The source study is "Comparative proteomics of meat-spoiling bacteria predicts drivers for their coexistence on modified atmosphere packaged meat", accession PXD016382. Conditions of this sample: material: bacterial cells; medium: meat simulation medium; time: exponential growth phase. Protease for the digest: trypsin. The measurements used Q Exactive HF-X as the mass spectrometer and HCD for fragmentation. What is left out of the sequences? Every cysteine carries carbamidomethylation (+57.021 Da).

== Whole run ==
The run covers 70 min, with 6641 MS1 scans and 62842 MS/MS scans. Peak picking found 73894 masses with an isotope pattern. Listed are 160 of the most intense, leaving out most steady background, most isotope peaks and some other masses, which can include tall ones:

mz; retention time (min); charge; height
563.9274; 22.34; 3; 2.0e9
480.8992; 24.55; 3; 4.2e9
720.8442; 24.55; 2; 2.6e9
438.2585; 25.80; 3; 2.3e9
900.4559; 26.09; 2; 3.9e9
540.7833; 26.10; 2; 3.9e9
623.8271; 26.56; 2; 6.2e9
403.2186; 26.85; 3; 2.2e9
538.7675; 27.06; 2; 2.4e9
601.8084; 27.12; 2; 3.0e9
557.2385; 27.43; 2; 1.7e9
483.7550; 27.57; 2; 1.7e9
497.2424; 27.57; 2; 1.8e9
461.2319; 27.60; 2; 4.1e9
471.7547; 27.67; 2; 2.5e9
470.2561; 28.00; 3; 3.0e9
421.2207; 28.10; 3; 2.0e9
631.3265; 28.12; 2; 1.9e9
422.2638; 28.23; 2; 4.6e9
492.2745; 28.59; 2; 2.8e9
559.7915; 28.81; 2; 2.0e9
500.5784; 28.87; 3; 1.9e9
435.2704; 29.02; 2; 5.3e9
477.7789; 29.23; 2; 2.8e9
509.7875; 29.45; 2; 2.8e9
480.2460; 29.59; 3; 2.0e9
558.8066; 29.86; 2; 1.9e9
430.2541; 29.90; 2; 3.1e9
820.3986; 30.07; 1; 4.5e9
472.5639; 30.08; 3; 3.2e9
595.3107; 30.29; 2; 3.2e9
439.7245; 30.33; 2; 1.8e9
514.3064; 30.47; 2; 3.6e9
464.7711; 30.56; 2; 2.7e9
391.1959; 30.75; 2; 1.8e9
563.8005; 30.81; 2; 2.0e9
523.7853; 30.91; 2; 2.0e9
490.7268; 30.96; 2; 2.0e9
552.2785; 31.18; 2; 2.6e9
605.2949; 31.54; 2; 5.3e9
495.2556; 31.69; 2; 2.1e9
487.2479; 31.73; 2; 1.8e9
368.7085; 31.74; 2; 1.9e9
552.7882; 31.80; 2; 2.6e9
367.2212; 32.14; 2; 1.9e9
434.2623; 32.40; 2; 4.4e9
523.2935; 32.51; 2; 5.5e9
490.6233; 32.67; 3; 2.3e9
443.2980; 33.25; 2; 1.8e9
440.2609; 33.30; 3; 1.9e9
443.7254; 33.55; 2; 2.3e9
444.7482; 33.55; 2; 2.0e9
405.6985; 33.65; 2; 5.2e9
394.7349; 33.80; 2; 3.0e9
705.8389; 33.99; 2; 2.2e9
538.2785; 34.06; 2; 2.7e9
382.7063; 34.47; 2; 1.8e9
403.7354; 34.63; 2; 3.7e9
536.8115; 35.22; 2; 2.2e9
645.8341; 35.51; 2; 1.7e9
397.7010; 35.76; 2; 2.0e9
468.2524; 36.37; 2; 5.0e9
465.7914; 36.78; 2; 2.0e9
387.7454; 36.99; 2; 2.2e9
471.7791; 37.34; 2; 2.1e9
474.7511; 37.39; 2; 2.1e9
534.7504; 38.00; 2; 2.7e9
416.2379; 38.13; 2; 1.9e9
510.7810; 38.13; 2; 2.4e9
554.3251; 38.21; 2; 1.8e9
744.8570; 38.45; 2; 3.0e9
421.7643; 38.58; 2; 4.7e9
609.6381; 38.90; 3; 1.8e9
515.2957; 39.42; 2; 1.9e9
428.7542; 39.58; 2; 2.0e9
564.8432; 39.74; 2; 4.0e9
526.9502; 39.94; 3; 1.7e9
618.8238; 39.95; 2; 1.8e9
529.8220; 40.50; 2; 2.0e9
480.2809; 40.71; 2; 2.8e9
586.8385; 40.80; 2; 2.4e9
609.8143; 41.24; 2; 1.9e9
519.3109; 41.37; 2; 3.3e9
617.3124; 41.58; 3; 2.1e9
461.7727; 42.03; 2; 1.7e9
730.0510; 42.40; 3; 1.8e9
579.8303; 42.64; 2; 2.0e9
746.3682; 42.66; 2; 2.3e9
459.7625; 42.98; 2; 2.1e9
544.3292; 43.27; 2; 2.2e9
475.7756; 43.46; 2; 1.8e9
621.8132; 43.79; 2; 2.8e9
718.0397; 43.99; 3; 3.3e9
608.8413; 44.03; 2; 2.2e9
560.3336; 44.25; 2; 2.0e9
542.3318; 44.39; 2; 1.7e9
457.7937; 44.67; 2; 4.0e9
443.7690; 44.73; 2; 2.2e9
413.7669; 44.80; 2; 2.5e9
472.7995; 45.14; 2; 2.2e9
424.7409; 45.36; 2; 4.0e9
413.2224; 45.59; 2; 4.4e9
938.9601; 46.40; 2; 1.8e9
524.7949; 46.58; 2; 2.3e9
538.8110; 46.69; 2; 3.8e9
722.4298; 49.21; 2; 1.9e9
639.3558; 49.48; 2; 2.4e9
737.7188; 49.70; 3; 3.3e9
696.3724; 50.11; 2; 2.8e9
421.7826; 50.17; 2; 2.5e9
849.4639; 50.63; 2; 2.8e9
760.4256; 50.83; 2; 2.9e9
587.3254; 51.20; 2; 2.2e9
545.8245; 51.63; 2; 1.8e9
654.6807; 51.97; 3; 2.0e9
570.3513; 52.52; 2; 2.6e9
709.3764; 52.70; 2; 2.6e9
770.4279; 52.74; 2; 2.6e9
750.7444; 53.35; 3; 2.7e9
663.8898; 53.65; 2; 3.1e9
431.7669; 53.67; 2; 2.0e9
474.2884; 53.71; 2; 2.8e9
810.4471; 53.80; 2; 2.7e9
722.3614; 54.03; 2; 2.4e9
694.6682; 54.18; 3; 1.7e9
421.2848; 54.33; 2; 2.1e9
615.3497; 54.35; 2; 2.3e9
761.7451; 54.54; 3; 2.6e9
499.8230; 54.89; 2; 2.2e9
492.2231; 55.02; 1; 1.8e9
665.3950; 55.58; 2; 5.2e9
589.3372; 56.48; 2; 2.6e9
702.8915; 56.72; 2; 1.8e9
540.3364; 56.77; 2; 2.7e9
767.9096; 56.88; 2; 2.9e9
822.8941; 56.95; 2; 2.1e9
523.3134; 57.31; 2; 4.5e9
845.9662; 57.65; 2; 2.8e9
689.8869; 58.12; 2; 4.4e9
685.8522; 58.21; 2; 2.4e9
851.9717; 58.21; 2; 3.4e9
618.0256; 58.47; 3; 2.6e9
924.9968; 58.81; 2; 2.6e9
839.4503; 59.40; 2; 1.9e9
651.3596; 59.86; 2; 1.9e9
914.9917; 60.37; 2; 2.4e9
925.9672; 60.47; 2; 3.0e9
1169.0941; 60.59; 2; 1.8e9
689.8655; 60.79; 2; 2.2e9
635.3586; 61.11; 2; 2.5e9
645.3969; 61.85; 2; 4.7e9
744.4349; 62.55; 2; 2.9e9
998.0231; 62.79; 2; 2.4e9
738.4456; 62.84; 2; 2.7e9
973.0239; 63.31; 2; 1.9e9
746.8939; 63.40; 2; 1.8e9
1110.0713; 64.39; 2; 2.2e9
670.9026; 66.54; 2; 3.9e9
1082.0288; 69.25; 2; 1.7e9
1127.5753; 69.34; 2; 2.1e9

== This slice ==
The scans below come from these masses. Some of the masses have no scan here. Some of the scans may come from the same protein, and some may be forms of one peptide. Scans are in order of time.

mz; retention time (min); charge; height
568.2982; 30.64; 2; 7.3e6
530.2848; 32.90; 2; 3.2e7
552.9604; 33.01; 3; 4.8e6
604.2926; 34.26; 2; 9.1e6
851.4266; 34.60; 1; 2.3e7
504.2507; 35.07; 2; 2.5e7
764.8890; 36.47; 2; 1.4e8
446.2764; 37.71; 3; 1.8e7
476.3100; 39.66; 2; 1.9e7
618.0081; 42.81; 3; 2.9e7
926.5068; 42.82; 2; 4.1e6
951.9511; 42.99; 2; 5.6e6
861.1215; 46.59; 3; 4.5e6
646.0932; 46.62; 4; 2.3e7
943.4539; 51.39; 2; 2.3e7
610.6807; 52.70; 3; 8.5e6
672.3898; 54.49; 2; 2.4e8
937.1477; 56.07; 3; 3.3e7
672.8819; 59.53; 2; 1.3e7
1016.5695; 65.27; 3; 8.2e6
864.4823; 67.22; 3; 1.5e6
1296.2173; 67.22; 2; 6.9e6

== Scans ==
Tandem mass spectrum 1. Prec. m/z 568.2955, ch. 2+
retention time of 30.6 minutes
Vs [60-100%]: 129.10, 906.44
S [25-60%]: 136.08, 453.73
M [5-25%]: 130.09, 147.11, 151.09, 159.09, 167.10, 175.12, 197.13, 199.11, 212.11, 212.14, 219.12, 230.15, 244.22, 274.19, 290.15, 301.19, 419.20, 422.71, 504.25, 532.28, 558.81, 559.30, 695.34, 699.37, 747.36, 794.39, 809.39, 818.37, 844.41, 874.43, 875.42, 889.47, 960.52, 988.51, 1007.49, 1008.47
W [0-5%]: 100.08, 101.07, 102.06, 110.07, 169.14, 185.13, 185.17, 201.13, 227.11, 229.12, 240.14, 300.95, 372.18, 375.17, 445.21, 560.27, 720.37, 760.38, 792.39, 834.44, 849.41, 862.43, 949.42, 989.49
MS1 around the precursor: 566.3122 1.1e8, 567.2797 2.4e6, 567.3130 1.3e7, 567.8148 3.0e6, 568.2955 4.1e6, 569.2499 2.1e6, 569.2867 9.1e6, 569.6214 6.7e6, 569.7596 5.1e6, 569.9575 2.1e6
Putative peptide: KTPNYLEDR
ID confidence: 90%
Could also be: nothing close
Fragment annotation:
102.06	imm. E
136.08	imm. Y
175.12	y(1)
199.11	int. TP
212.11	int. PN
212.14	b(2)-H2O
230.15	b(2)
290.15	y(2)
375.17	int. PNY
419.20	y(3)
445.21	y(7)-NH3++
453.73	y(7)++
504.25	y(8)++
532.28	y(4)
559.30	precursor-H2O++
695.34	y(5)
809.39	y(6)
906.44	y(7)
1007.49	y(8)

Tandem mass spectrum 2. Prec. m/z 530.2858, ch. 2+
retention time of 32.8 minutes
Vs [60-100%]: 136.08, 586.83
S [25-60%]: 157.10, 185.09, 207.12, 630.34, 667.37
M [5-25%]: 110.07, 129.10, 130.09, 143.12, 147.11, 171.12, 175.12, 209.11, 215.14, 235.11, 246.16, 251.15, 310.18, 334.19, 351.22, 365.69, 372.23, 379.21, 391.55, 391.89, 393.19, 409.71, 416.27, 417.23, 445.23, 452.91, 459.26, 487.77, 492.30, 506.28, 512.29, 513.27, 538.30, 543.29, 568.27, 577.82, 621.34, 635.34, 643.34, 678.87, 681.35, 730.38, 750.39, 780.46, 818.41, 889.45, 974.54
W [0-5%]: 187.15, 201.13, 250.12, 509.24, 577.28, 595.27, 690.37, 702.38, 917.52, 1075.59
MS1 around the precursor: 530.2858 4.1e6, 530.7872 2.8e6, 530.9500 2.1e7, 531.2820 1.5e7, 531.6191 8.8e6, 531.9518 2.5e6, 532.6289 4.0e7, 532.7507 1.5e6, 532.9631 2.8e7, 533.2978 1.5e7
Putative peptide: GLAHIEEYK
ID confidence: 99%
Could also be: nothing close
Fragment annotation:
110.07	imm. H
129.10	y(1)-H2O
130.09	y(1)-NH3
136.08	imm. Y
143.12	a(2)
147.11	y(1)
171.12	b(2)
310.18	y(2)
351.22	a(4)
379.21	b(4)
409.71	y(6)++
445.23	y(7)++
492.30	b(5)
509.24	int. HIEE
568.27	y(4)
621.34	b(6)
681.35	y(5)
750.39	b(7)
818.41	y(6)
889.45	y(7)
Probably co-isolated: YAPSPTGHLHIGNAR/3 at m/z 530.95, with y(1) 175.12, b(2) 235.11, y(2) 246.16, y(4) 417.23, y(6) 667.37, y(7) 780.46, y(8) 917.52, y(9) 974.54, y(10) 1075.59

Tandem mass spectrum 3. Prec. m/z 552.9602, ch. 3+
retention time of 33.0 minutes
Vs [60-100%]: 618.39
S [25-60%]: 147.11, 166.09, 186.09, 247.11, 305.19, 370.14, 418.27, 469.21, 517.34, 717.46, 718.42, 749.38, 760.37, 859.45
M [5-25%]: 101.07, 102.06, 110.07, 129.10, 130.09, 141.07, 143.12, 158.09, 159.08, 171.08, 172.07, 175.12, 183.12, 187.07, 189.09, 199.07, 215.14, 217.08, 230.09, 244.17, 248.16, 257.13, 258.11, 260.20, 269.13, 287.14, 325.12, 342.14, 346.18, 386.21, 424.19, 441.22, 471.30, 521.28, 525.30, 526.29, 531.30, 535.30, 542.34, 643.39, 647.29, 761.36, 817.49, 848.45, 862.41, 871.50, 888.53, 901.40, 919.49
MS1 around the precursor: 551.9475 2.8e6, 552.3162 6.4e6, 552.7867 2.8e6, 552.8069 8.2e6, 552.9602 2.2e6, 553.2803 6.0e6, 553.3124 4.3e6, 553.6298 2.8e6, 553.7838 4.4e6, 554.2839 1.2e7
Putative peptide: KAAEEQEDLTAPAGVK
ID confidence: 90%
Could also be: nothing close
Fragment annotation:
101.07	imm. Q
102.06	imm. E
129.10	y(1)-H2O
130.09	y(1)-NH3
147.11	y(1)
183.12	b(2)-NH3
471.30	y(5)
525.30	y(6)-NH3
542.34	y(6)
643.39	y(7)
871.50	y(9)
901.40	b(8)
Probably co-isolated: ESGNVTVIGTK/2 at m/z 552.81, with b(2) 217.08, y(2) 248.16, y(3) 305.19, y(4) 418.27, y(5) 517.34, y(6) 618.39, y(7) 717.46, y(9) 888.53

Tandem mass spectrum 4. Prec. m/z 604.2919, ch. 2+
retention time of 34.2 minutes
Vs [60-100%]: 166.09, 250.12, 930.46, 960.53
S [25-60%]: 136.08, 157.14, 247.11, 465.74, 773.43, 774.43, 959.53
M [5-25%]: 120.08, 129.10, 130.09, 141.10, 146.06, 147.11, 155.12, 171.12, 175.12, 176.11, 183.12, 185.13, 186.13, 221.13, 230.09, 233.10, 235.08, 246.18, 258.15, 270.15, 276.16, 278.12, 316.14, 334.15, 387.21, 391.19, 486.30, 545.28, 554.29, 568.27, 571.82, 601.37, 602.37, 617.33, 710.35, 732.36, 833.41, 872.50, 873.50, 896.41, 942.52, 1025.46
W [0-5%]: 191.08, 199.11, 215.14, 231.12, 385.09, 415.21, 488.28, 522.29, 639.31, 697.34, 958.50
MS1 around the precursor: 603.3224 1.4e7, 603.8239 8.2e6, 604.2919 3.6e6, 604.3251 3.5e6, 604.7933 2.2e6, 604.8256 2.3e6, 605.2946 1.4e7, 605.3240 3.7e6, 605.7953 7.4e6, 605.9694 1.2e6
Putative peptide: NYPTDEEAIR
ID confidence: 99%
Could also be: nothing close
Fragment annotation:
136.08	imm. Y
175.12	y(1)
250.12	a(2)
278.12	b(2)
465.74	y(8)++
617.33	y(5)
732.36	y(6)
833.41	y(7)
930.46	y(8)
Probably co-isolated: VM[Oxidation]SVGDNQLVK/2 at m/z 603.32, with y(1) 147.11, y(2) 246.18, b(2) 247.11, b(3) 334.15, y(5) 601.37, y(7) 773.43, y(8) 872.50, y(9) 959.53

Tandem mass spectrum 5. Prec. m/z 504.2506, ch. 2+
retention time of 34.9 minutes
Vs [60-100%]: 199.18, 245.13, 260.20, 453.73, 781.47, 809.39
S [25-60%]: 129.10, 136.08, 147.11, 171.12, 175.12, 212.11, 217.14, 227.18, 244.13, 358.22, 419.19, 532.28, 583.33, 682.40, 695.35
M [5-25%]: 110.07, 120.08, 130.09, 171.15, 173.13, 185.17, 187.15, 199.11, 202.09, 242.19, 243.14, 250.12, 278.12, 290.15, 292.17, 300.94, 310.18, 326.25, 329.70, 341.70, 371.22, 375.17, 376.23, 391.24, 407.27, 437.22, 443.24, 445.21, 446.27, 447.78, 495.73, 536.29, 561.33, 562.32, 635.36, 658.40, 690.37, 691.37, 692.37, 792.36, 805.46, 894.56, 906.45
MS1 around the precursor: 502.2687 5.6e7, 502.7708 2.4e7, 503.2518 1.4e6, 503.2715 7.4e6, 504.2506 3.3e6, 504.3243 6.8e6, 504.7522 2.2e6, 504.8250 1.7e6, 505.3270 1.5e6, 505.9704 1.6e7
Against scan 1, this peptide measures about 128.09 Da lighter. The peaks in common include scan 1's y(1), y(2), y(3), y(4), y(5), y(6), y(7) and y(7)++.
Putative peptide: TPNYLEDR
ID confidence: 99%
Could also be: nothing close
Fragment annotation:
136.08	imm. Y
171.12	a(2)
175.12	y(1)
199.11	b(2)
290.15	y(2)
375.17	int. PNY
419.19	y(3)
445.21	y(7)-NH3++
453.73	y(7)++
495.73	precursor-NH3++
532.28	y(4)
695.35	y(5)
792.36	y(6)-NH3
809.39	y(6)
906.45	y(7)

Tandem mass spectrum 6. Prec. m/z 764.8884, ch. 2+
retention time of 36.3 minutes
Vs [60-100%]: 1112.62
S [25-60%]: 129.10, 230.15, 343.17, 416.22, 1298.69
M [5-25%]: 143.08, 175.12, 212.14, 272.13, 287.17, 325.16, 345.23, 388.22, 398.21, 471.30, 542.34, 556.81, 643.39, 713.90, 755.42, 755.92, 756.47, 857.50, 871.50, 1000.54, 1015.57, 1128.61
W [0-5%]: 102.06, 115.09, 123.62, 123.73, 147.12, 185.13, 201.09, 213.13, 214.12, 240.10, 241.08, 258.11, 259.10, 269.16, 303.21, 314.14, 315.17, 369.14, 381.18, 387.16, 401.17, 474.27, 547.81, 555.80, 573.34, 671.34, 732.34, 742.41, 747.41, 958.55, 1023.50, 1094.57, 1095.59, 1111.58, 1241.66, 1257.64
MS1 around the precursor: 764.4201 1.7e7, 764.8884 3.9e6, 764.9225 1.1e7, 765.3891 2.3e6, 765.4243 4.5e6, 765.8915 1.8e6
Compared with scan 3, the neutral mass is about 128.10 Da lighter. Recurring here: scan 3's y(1), y(5), y(6), y(7) and y(9).
Putative peptide: AAEEQEDLTAPAGVK
ID confidence: 99%
Could also be: nothing close
Fragment annotation:
102.06	imm. E
115.09	a(2)
129.10	y(1)-H2O
143.08	b(2)
147.12	y(1)
272.13	b(3)
303.21	y(3)
401.17	b(4)
471.30	y(5)
542.34	y(6)
555.80	y(11)-H2O++
643.39	y(7)
756.47	y(8)
871.50	y(9)
1000.54	y(10)
1111.58	y(11)-NH3
1128.61	y(11)
1257.64	y(12)
Probably co-isolated: TKGEPGTGNIVEAVR/2 at m/z 764.42, with y(1) 175.12, b(2) 230.15, b(3) 287.17, y(3) 345.23, b(4) 416.22, y(4) 474.27, y(5) 573.34, b(7) 671.34, y(8) 857.50, y(9) 958.55, y(10) 1015.57, y(11) 1112.62, y(12) 1241.66, y(13) 1298.69

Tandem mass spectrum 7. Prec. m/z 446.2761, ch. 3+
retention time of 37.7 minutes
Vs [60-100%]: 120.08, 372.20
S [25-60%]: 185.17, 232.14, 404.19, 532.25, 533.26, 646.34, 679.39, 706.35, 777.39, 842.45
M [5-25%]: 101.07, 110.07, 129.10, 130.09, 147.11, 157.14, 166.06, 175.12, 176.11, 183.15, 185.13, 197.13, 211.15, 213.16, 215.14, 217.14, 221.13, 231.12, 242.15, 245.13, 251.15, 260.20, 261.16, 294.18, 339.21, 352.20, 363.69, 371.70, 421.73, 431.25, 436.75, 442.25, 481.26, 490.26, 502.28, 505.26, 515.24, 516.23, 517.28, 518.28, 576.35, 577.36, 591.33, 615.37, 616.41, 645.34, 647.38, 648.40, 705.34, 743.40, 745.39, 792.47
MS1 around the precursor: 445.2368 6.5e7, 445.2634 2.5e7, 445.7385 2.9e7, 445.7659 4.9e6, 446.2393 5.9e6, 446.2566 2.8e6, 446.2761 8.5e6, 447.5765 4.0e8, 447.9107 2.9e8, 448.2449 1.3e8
Putative peptide: AADKHVVLGVLSK
ID confidence: 50%
Could also be: ALKAGKHVVTANK 5%
The evidence is split between these peptides.
Fragment annotation under the best match:
110.07	imm. H
130.09	y(1)-NH3
147.11	y(1)
215.14	y(4)-NH3++
352.20	b(7)-H2O++
505.26	b(5)-H2O
616.41	y(6)

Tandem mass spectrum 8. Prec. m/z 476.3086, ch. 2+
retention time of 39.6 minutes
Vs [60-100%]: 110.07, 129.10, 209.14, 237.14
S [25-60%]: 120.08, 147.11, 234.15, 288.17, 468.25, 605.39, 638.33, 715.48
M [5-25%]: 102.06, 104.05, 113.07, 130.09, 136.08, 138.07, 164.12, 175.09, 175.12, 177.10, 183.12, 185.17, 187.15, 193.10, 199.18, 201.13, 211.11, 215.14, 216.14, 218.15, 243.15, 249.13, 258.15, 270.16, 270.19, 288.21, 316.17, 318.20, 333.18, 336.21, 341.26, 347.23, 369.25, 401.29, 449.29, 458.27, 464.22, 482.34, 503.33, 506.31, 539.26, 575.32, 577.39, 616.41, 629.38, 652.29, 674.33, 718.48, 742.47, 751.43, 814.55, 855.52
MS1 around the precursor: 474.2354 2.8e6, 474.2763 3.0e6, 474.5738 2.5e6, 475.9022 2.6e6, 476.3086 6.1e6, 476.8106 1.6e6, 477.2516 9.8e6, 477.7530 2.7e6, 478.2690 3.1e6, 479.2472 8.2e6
Putative peptide: HVVLGVLSK
ID confidence: 99%
Could also be: nothing close
Fragment annotation:
110.07	imm. H
129.10	y(1)-H2O
130.09	y(1)-NH3
147.11	y(1)
183.12	int. LS-H2O
201.13	int. LS
209.14	a(2)
215.14	y(4)-NH3++
216.14	y(2)-H2O
234.15	y(2)
237.14	b(2)
318.20	b(3)-H2O
336.21	b(3)
347.23	y(3)
369.25	int. VVLG
449.29	b(4)
503.33	y(5)
506.31	b(5)
577.39	a(6)
605.39	b(6)
616.41	y(6)
715.48	y(7)
718.48	b(7)
814.55	y(8)
Probably co-isolated: LRDMTGVGMMDAK/3 at m/z 475.57, with y(2) 218.15, y(3) 333.18, y(4) 464.22, y(6) 652.29, b(6) 674.33

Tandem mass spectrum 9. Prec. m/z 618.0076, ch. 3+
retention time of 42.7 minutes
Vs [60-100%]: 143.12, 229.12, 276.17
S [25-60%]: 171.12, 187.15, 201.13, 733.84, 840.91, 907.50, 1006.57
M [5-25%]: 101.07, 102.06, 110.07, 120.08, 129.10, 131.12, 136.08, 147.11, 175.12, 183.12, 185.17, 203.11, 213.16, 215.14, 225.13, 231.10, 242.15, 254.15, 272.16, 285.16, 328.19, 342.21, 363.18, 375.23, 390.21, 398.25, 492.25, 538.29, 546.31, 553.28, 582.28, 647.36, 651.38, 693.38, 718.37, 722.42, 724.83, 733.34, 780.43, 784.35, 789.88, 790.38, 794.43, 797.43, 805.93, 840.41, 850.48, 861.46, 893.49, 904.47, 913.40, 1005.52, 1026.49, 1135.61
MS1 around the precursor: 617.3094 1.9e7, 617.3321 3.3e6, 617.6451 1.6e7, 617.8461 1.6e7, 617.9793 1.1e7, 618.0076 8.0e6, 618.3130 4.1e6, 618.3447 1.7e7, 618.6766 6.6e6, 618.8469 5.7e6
Putative peptide: LQPQHINQVFTGVGASR
ID confidence: 90%
Could also be: nothing close
Fragment annotation:
101.07	imm. Q
110.07	imm. H
120.08	imm. F
175.12	y(1)
225.13	b(2)-NH3
242.15	b(2)
390.21	y(4)
546.31	y(6)
647.36	y(7)
693.38	y(13)++
794.43	y(8)
797.43	y(15)-NH3++
805.93	y(15)++
893.49	y(9)
1135.61	y(11)
Probably co-isolated: VEVGQAIYVEK/2 at m/z 617.85, with y(1) 147.11, b(2) 229.12, b(3) 328.19, y(3) 375.23, y(4) 538.29, y(5) 651.38, y(6) 722.42, y(7) 850.48, y(8) 907.50, y(9) 1006.57

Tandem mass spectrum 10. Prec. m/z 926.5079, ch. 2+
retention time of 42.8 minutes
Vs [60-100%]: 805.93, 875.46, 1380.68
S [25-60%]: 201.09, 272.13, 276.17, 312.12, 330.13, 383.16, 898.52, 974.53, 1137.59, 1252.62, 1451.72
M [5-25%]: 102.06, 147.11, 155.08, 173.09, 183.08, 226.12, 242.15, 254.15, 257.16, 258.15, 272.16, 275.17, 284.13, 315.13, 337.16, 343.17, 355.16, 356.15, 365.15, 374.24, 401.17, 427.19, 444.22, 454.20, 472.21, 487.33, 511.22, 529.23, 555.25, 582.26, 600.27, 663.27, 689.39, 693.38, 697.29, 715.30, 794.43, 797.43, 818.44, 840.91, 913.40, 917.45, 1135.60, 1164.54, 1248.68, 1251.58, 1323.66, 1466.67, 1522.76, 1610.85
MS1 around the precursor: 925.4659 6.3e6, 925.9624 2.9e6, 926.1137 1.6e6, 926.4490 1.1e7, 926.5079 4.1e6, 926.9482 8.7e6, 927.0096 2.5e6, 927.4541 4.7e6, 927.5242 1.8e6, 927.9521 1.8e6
The same neutral mass as scan 9, in a different charge state and at about the same time. The peaks in common include scan 9's b(2), y(8), y(11), y(13)++ and y(15)++.
Putative peptide: LQPQHINQVFTGVGASR
ID confidence: 90%
Could also be: nothing close
Fragment annotation:
242.15	b(2)
258.15	int. TGV
693.38	y(13)++
794.43	y(8)
797.43	y(15)-NH3++
805.93	y(15)++
1135.60	y(11)
1248.68	y(12)
1610.85	y(15)
Probably co-isolated: EAEAAGADYVGESDLVQK/2 at m/z 926.45, with y(1) 147.11, b(2) 201.09, y(2) 275.17, b(3) 330.13, y(3) 374.24, b(4) 401.17, b(5) 472.21, y(4) 487.33, b(6) 529.23, b(7) 600.27, y(6) 689.39, b(8) 715.30, y(7) 818.44, y(8) 875.46, y(9) 974.53, y(10) 1137.59, y(11) 1252.62, y(12) 1323.66, y(13) 1380.68, y(14) 1451.72, y(15) 1522.76

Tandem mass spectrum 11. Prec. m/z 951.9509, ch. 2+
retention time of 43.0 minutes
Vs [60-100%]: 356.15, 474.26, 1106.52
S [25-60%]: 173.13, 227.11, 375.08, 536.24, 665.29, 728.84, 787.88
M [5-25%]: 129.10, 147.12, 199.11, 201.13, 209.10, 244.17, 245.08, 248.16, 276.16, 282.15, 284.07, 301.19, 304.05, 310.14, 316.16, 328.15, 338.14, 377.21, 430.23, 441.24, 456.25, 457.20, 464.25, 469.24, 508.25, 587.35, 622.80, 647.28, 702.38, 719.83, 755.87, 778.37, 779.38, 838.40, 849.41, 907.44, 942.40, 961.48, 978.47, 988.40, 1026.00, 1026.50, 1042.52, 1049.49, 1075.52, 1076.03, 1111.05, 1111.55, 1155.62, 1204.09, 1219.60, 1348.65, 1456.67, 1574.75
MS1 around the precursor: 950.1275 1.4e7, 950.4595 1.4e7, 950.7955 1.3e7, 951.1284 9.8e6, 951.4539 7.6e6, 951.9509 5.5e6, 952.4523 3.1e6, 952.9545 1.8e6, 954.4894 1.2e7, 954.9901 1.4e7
Putative peptide: EPTPEEIGAEM[Oxidation]DLPTEK with an M+1 precursor
ID confidence: 99%
Could also be: nothing close
Fragment annotation:
129.10	y(1)-H2O
147.12	y(1)
199.11	a(2)
209.10	b(2)-H2O
227.11	b(2)
276.16	y(2)
310.14	b(3)-H2O
328.15	b(3)
338.14	int. PEE-H2O
356.15	int. PEE
377.21	y(3)
441.24	int. LPTE
456.25	y(4)-H2O
457.20	int. TPEE
469.24	int. PEEI
474.26	y(4)
536.24	b(5)-H2O
587.35	y(5)
665.29	b(6)-H2O
702.38	y(6)
755.87	y(14)-CH4SO++
778.37	b(7)-H2O
779.38	b(7)-H2O isotope
787.88	y(14)++
838.40	y(15)++
849.41	y(7)
1042.52	y(10)-CH4SO
1049.49	y(9)
1106.52	y(10)
1219.60	y(11)
1348.65	y(12)
1574.75	y(14)

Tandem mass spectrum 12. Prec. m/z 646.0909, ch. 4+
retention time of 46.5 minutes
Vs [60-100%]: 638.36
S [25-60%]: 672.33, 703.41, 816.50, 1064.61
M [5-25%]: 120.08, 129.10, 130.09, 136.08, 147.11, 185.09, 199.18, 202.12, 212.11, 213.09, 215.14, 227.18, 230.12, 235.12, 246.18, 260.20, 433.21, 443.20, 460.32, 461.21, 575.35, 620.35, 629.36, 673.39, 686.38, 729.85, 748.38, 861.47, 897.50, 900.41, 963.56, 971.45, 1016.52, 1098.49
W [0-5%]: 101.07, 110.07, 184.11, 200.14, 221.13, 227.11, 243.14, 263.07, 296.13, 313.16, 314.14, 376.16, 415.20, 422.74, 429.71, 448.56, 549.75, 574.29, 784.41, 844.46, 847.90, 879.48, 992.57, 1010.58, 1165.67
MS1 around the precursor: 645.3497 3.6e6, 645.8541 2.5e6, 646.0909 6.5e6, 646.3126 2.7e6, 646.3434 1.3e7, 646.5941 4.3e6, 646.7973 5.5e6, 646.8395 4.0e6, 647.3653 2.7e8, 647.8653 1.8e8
Putative peptide: IIPHVYSSIIDPETGDTRPEDVK
ID confidence: 90%
Could also be: nothing close
Fragment annotation:
110.07	imm. H
129.10	y(1)-H2O
130.09	y(1)-NH3
136.08	imm. Y
147.11	y(1)
199.18	a(2)
227.18	b(2)
246.18	y(2)
422.74	y(7)++
448.56	y(12)+++
672.33	y(12)++
729.85	y(13)++
844.46	y(7)
879.48	b(8)-H2O
897.50	b(8)
992.57	b(9)-H2O
1010.58	b(9)
1016.52	y(9)

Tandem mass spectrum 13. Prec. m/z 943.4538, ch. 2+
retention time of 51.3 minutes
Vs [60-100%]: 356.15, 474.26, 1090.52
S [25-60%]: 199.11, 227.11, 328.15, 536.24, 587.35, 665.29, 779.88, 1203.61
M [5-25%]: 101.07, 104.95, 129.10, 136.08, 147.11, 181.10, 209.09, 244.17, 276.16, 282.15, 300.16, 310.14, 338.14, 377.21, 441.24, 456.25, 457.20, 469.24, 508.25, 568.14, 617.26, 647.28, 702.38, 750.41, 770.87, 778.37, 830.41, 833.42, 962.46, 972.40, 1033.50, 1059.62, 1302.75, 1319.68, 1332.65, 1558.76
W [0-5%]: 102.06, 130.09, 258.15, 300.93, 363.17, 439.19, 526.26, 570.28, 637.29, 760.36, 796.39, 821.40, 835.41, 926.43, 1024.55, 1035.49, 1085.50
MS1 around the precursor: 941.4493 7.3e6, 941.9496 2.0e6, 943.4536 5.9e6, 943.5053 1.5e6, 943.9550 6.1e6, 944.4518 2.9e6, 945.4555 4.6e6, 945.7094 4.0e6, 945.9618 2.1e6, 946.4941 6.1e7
Putative peptide: EPTPEEIGAEMDLPTEK
ID confidence: 99%
Could also be: nothing close
Fragment annotation:
102.06	a(1)
129.10	y(1)-H2O
130.09	y(1)-NH3
147.11	y(1)
199.11	a(2)
209.09	b(2)-H2O
227.11	b(2)
258.15	y(2)-H2O
276.16	y(2)
300.16	a(3)
310.14	b(3)-H2O
328.15	b(3)
338.14	int. PEE-H2O
356.15	int. PEE
377.21	y(3)
441.24	int. LPTE
456.25	y(4)-H2O
457.20	int. TPEE
469.24	int. PEEI
474.26	y(4)
508.25	y(9)-H2O++
526.26	int. PEEIG
536.24	b(5)-H2O
587.35	y(5)
665.29	b(6)-H2O
702.38	y(6)
770.87	y(14)-H2O++
778.37	b(7)-H2O
779.88	y(14)++
796.39	b(7)
821.40	y(15)-H2O++
830.41	y(15)++
833.42	y(7)
962.46	y(8)
1033.50	y(9)
1090.52	y(10)
1203.61	y(11)
1332.65	y(12)
1558.76	y(14)

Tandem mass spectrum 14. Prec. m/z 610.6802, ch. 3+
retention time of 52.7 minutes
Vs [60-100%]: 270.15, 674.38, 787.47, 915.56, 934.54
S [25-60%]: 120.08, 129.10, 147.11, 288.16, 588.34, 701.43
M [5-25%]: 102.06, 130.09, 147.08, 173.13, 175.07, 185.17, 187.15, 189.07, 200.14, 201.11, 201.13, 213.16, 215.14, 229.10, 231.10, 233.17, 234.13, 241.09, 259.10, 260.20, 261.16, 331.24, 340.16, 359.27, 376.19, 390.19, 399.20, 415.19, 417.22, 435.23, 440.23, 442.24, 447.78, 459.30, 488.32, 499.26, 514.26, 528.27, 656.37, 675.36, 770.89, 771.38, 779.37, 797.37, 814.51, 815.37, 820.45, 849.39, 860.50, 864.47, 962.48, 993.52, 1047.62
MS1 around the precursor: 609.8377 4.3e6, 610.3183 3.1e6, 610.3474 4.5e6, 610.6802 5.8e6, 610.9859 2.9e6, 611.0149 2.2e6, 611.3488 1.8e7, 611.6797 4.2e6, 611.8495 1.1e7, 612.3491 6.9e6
Putative peptide: EEVKNNTVTLLEQAIK with an M+1 precursor
ID confidence: 95%
Could also be: nothing close
Fragment annotation:
102.06	a(1)
129.10	y(1)-H2O
130.09	y(1)-NH3
147.11	y(1)
231.10	a(2)
241.09	b(2)-H2O
259.10	b(2)
260.20	y(2)
331.24	y(3)
340.16	b(3)-H2O
399.20	b(7)-H2O++
442.24	int. LEQA
459.30	y(4)
499.26	b(9)-H2O++
588.34	y(5)
701.43	y(6)
814.51	y(7)
915.56	y(8)

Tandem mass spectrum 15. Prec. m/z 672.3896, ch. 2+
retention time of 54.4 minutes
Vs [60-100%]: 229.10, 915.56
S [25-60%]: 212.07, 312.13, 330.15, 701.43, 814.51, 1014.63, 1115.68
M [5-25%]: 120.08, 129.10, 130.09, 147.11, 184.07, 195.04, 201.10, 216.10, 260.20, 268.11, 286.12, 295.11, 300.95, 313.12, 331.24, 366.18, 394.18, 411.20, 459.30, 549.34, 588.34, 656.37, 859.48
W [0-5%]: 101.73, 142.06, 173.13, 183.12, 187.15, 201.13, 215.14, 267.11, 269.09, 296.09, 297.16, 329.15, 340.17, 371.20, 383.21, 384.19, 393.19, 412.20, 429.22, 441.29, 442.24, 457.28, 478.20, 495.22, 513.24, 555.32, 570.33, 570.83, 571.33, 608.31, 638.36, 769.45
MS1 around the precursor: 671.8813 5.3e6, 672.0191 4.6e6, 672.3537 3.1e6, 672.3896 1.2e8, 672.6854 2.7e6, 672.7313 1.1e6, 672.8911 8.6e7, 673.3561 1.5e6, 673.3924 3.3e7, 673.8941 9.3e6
Putative peptide: NNTVTLLEQAIK
ID confidence: 99%
Could also be: nothing close
Fragment annotation:
129.10	y(1)-H2O
130.09	y(1)-NH3
147.11	y(1)
173.13	int. TV-CO
183.12	int. TV-H2O
187.15	int. TL-CO
201.10	a(2)
201.13	int. TV
212.07	b(2)-NH3
215.14	int. TL
216.10	int. NT
229.10	b(2)
260.20	y(2)
312.13	b(3)-H2O
313.12	b(3)-NH3
329.15	int. EQA
330.15	b(3)
331.24	y(3)
371.20	int. LEQ
411.20	b(4)-H2O
429.22	b(4)
441.29	y(4)-H2O
442.24	int. LEQA
459.30	y(4)
513.24	b(5)-NH3
549.34	y(10)-H2O++
570.33	y(5)-H2O
588.34	y(5)
701.43	y(6)
814.51	y(7)
915.56	y(8)
1014.63	y(9)
1115.68	y(10)

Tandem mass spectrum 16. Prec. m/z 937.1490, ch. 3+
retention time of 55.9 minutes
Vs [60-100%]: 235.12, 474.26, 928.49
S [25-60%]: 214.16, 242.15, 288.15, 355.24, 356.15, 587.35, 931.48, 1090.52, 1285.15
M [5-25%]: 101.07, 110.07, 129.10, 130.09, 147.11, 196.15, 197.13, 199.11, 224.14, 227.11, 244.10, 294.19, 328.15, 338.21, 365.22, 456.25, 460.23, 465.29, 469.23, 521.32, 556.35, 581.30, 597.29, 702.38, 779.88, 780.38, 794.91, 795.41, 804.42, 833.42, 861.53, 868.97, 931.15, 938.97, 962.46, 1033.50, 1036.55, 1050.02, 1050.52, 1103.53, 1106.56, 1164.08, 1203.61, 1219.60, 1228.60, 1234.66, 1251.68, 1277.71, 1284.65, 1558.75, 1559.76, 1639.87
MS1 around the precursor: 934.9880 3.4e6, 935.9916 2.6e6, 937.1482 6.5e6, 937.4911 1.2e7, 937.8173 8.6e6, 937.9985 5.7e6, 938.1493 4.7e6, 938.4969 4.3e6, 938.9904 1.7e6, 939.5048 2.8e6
Compared with scan 13, this peptide measures about 923.53 Da heavier. Shared peaks include scan 13's y(6), y(7), y(8), y(9), y(10), y(11), y(14) and y(14)++. Moved by the same mass: scan 13's b(3) to 1251.68 (b(11) here).
Putative peptide: QLLQDLGREPTPEEIGAEMDLPTEK
ID confidence: 99%
Could also be: nothing close
Fragment annotation:
101.07	a(1)
129.10	y(1)-H2O
130.09	y(1)-NH3
147.11	y(1)
199.11	int. PT
214.16	a(2)
224.14	b(2)-H2O
227.11	int. EP
242.15	b(2)
244.10	int. QD
328.15	int. EPT
338.21	b(3)-NH3
355.24	b(3)
356.15	int. PEE
456.25	y(4)-H2O
465.29	b(4)-H2O
469.23	int. PEEI
474.26	y(4)
581.30	b(5)-NH3
587.35	y(5)
702.38	y(6)
779.88	y(14)++
780.38	y(14)++ isotope
794.91	b(14)-H2O++
795.41	b(14)-NH3++
833.42	y(7)
931.48	precursor-NH3+++
962.46	y(8)
1033.50	y(9)
1036.55	b(9)-NH3
1050.02	y(19)++
1050.52	y(19)++ isotope
1090.52	y(10)
1103.53	b(20)-NH3++
1106.56	y(20)++
1164.08	y(21)++
1203.61	y(11)
1219.60	y(22)-NH3++
1234.66	b(11)-NH3
1251.68	b(11)
1284.65	y(23)++
1285.15	y(23)++ isotope
1558.75	y(14)
1559.76	y(14) isotope
Probably co-isolated: HPAGAYPFGDLAGVGVAFK/2 at m/z 937.49, with b(2) 235.12, y(2) 294.19, y(3) 365.22, y(5) 521.32, b(6) 597.29, y(9) 861.53, y(13) 1277.71, y(17) 1639.87

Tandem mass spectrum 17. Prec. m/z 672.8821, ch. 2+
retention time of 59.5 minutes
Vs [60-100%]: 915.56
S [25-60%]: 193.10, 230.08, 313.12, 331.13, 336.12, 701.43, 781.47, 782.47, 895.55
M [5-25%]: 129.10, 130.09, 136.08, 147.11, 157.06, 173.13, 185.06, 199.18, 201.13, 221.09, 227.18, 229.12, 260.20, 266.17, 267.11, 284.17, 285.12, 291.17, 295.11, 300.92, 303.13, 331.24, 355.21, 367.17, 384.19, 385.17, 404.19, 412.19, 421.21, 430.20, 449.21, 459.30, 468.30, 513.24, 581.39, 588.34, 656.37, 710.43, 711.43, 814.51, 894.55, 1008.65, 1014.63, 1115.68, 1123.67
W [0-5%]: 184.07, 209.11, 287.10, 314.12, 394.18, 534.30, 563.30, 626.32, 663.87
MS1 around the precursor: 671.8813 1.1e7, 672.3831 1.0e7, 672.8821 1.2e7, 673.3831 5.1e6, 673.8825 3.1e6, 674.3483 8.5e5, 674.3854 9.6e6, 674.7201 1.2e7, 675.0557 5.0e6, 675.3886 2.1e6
Relative to scan 15, this peptide measures about 0.99 Da heavier. The peaks in common include scan 15's y(3), y(4), y(5), y(6), y(7), y(8), y(9) and y(10). Shifted by that mass: that scan's b(2) to 230.08, b(3) to 331.13, b(4) to 430.20.
Putative peptide: N[Deamidated]NTVTLLEQAIK
ID confidence: 80%
Could also be: NN[Deamidated]TVTLLEQAIK 20%
Too few site-determining ions to place the modification firmly.
Fragment annotation under the best match:
129.10	y(1)-H2O
130.09	y(1)-NH3
147.11	y(1)
173.13	int. TV-CO
199.18	int. LL-CO
201.13	int. TV
227.18	int. LL
230.08	b(2)
260.20	y(2)
303.13	a(3)
313.12	b(3)-H2O
331.13	b(3)
331.24	y(3)
412.19	b(4)-H2O
430.20	b(4)
459.30	y(4)
513.24	b(5)-H2O
588.34	y(5)
626.32	b(6)-H2O
663.87	precursor-H2O++
701.43	y(6)
814.51	y(7)
915.56	y(8)
1014.63	y(9)
1115.68	y(10)

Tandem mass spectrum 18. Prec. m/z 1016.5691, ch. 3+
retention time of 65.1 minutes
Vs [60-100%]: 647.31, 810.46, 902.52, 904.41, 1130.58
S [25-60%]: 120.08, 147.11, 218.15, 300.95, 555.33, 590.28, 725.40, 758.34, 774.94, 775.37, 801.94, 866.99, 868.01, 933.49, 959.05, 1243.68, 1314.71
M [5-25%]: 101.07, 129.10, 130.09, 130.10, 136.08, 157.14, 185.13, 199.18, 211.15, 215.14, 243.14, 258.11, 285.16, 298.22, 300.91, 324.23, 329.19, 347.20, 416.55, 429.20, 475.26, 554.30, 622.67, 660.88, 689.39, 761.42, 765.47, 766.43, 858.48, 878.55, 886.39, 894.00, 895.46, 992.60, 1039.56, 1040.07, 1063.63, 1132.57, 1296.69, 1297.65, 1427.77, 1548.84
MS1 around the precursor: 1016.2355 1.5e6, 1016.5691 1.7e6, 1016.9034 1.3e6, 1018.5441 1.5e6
Putative peptide: EIGRVPLLNAQEEVALALLIEQGDQEAK with an M+1 precursor
ID confidence: 99%
Could also be: nothing close
Fragment annotation:
101.07	imm. Q
129.10	y(1)-H2O
130.09	y(1)-NH3
147.11	y(1)
157.14	int. AL-CO
185.13	int. AL
211.15	int. PL
215.14	a(2)
218.15	y(2)
243.14	b(2)
258.11	int. QE
298.22	int. LAL
324.23	int. PLL
329.19	y(3)-H2O
347.20	y(3)
429.20	int. EEVA
475.26	y(4)
555.33	b(5)
590.28	y(5)
647.31	y(6)
660.88	b(12)++
725.40	b(13)++
758.34	y(7)-NH3
765.47	b(7)
774.94	b(14)++
775.37	y(7)
801.94	b(15)-NH3++
810.46	b(15)++
858.48	b(16)-NH3++
866.99	b(16)++
878.55	b(8)
886.39	y(8)-H2O
894.00	b(17)-NH3++
902.52	b(17)++
904.41	y(8)
959.05	b(18)++
992.60	b(9)
1063.63	b(10)
1130.58	y(10)
1243.68	y(11)
1296.69	y(12)-H2O
1314.71	y(12)
1427.77	y(13)
1548.84	b(14)

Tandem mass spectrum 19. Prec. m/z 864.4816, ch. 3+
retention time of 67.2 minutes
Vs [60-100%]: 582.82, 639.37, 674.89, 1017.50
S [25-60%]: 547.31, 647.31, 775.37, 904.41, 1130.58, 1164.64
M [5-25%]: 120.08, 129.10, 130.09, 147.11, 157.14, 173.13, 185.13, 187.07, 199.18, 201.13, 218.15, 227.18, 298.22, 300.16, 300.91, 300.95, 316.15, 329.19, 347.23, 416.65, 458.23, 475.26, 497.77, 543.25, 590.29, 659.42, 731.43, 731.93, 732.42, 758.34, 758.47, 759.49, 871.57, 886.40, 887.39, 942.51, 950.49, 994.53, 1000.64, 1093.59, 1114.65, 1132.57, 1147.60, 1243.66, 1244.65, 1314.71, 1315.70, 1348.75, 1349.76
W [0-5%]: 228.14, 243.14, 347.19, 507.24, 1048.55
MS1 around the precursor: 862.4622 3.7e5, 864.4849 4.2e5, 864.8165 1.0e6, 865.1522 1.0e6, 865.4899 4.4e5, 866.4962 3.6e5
Putative peptide: VPLLNAQEEVALALLIEQGDQEAK
ID confidence: 99%
Could also be: nothing close
Fragment annotation:
129.10	y(1)-H2O
130.09	y(1)-NH3
147.11	y(1)
157.14	int. AL-CO
185.13	int. AL
199.18	int. LL-CO
201.13	y(2)-NH3
218.15	y(2)
227.18	int. LL
228.14	int. LN
243.14	int. IE
298.22	int. LAL
300.16	int. EVA
329.19	y(3)-H2O
347.19	y(3)
458.23	y(4)-NH3
475.26	y(4)
590.29	y(5)
647.31	y(6)
758.34	y(7)-NH3
775.37	y(7)
886.40	y(8)-H2O
887.39	y(8)-NH3
904.41	y(8)
994.53	b(9)
1017.50	y(9)
1093.59	b(10)
1130.58	y(10)
1147.60	b(11)-NH3
1164.64	b(11)
1243.66	y(11)
1314.71	y(12)
1315.70	y(12) isotope
1348.75	b(13)
1349.76	b(13) isotope

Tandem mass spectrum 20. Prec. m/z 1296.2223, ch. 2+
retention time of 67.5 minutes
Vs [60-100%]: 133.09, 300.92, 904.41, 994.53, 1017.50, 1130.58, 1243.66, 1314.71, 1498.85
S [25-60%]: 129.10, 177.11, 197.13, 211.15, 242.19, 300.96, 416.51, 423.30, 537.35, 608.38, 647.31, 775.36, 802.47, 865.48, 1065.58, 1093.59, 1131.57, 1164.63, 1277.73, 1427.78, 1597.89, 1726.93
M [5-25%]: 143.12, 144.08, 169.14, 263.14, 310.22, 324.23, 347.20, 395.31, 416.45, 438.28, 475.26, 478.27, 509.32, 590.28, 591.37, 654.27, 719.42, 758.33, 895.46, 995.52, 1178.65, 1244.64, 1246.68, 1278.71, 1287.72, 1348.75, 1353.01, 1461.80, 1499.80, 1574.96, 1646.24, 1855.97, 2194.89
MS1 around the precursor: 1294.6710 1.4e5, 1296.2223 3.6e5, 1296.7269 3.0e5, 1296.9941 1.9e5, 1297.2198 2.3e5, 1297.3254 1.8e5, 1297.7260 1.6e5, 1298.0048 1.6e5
Same neutral mass as scan 19, at another charge and at about the same time. Shared peaks include that scan's y(5), y(6), y(7), y(8), y(9), y(10), y(11) and y(12).
Putative peptide: VPLLNAQEEVALALLIEQGDQEAK
ID confidence: 99%
Could also be: nothing close
Fragment annotation:
129.10	y(1)-H2O
169.14	a(2)
197.13	b(2)
211.15	int. PL
310.22	b(3)
324.23	int. PLL
347.20	y(3)
395.31	a(4)
423.30	b(4)
438.28	int. PLLN
475.26	y(4)
537.35	b(5)
590.28	y(5)
591.37	b(6)-NH3
608.38	b(6)
647.31	y(6)
719.42	b(7)-NH3
758.33	y(7)-NH3
775.36	y(7)
865.48	b(8)
904.41	y(8)
994.53	b(9)
1017.50	y(9)
1093.59	b(10)
1130.58	y(10)
1164.63	b(11)
1243.66	y(11)
1246.68	y(23)++
1277.73	b(12)
1287.72	precursor-NH3++
1314.71	y(12)
1348.75	b(13)
1427.78	y(13)
1498.85	y(14)
1574.96	b(15)
1597.89	y(15)
1726.93	y(16)
1855.97	y(17)

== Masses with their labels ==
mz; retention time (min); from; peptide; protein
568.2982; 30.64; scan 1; KTPNYLEDR; KDGP aldolase family protein (A0AAW9K5T9)
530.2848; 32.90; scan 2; GLAHIEEYK; KDGP aldolase family protein (A0AAW9K5T9)
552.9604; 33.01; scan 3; KAAEEQEDLTAPAGVK; rpoD
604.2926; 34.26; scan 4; NYPTDEEAIR; KDGP aldolase family protein (A0AAW9K5T9)
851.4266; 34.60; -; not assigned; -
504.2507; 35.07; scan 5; TPNYLEDR; KDGP aldolase family protein (A0AAW9K5T9)
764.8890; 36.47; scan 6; AAEEQEDLTAPAGVK; rpoD
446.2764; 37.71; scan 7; AADKHVVLGVLSK (uncertain); KDGP aldolase family protein (A0AAW9K5T9), if the peptide is right
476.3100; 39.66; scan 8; HVVLGVLSK; KDGP aldolase family protein (A0AAW9K5T9)
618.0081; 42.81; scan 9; LQPQHINQVFTGVGASR; KDGP aldolase family protein (A0AAW9K5T9)
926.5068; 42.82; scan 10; LQPQHINQVFTGVGASR; KDGP aldolase family protein (A0AAW9K5T9)
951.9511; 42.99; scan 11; EPTPEEIGAEM[Oxidation]DLPTEK with an M+1 precursor; rpoD
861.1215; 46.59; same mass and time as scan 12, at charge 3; IIPHVYSSIIDPETGDTRPEDVK; KDGP aldolase family protein (A0AAW9K5T9)
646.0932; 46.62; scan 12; IIPHVYSSIIDPETGDTRPEDVK; KDGP aldolase family protein (A0AAW9K5T9)
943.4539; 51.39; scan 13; EPTPEEIGAEMDLPTEK; rpoD
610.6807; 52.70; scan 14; EEVKNNTVTLLEQAIK with an M+1 precursor; rpoD
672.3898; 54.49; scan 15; NNTVTLLEQAIK; rpoD
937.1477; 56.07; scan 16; QLLQDLGREPTPEEIGAEMDLPTEK; rpoD
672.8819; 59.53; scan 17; N[Deamidated]NTVTLLEQAIK (site uncertain); rpoD
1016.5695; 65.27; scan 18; EIGRVPLLNAQEEVALALLIEQGDQEAK with an M+1 precursor; rpoD
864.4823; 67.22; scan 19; VPLLNAQEEVALALLIEQGDQEAK; rpoD
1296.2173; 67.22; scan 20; VPLLNAQEEVALALLIEQGDQEAK; rpoD

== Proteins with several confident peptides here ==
- Scans 1, 2, 4, 5, 8, 9, 10 and 12: 7 peptides of KDGP aldolase family protein (RAK27_10195, A0AAW9K5T9). These scans cover residues 3-11, 34-52, 87-103, 166-174 and 213-235 of its 246 residues. Scan 7 may belong here too.
- Scans 3, 6, 11, 13, 14, 15, 16, 17, 18, 19 and 20: 8 peptides of RNA polymerase sigma factor SigA (rpoD, A0AAW9JNF9). These scans cover residues 5-20, 86-101, 112-139 and 232-256 of its 375 residues.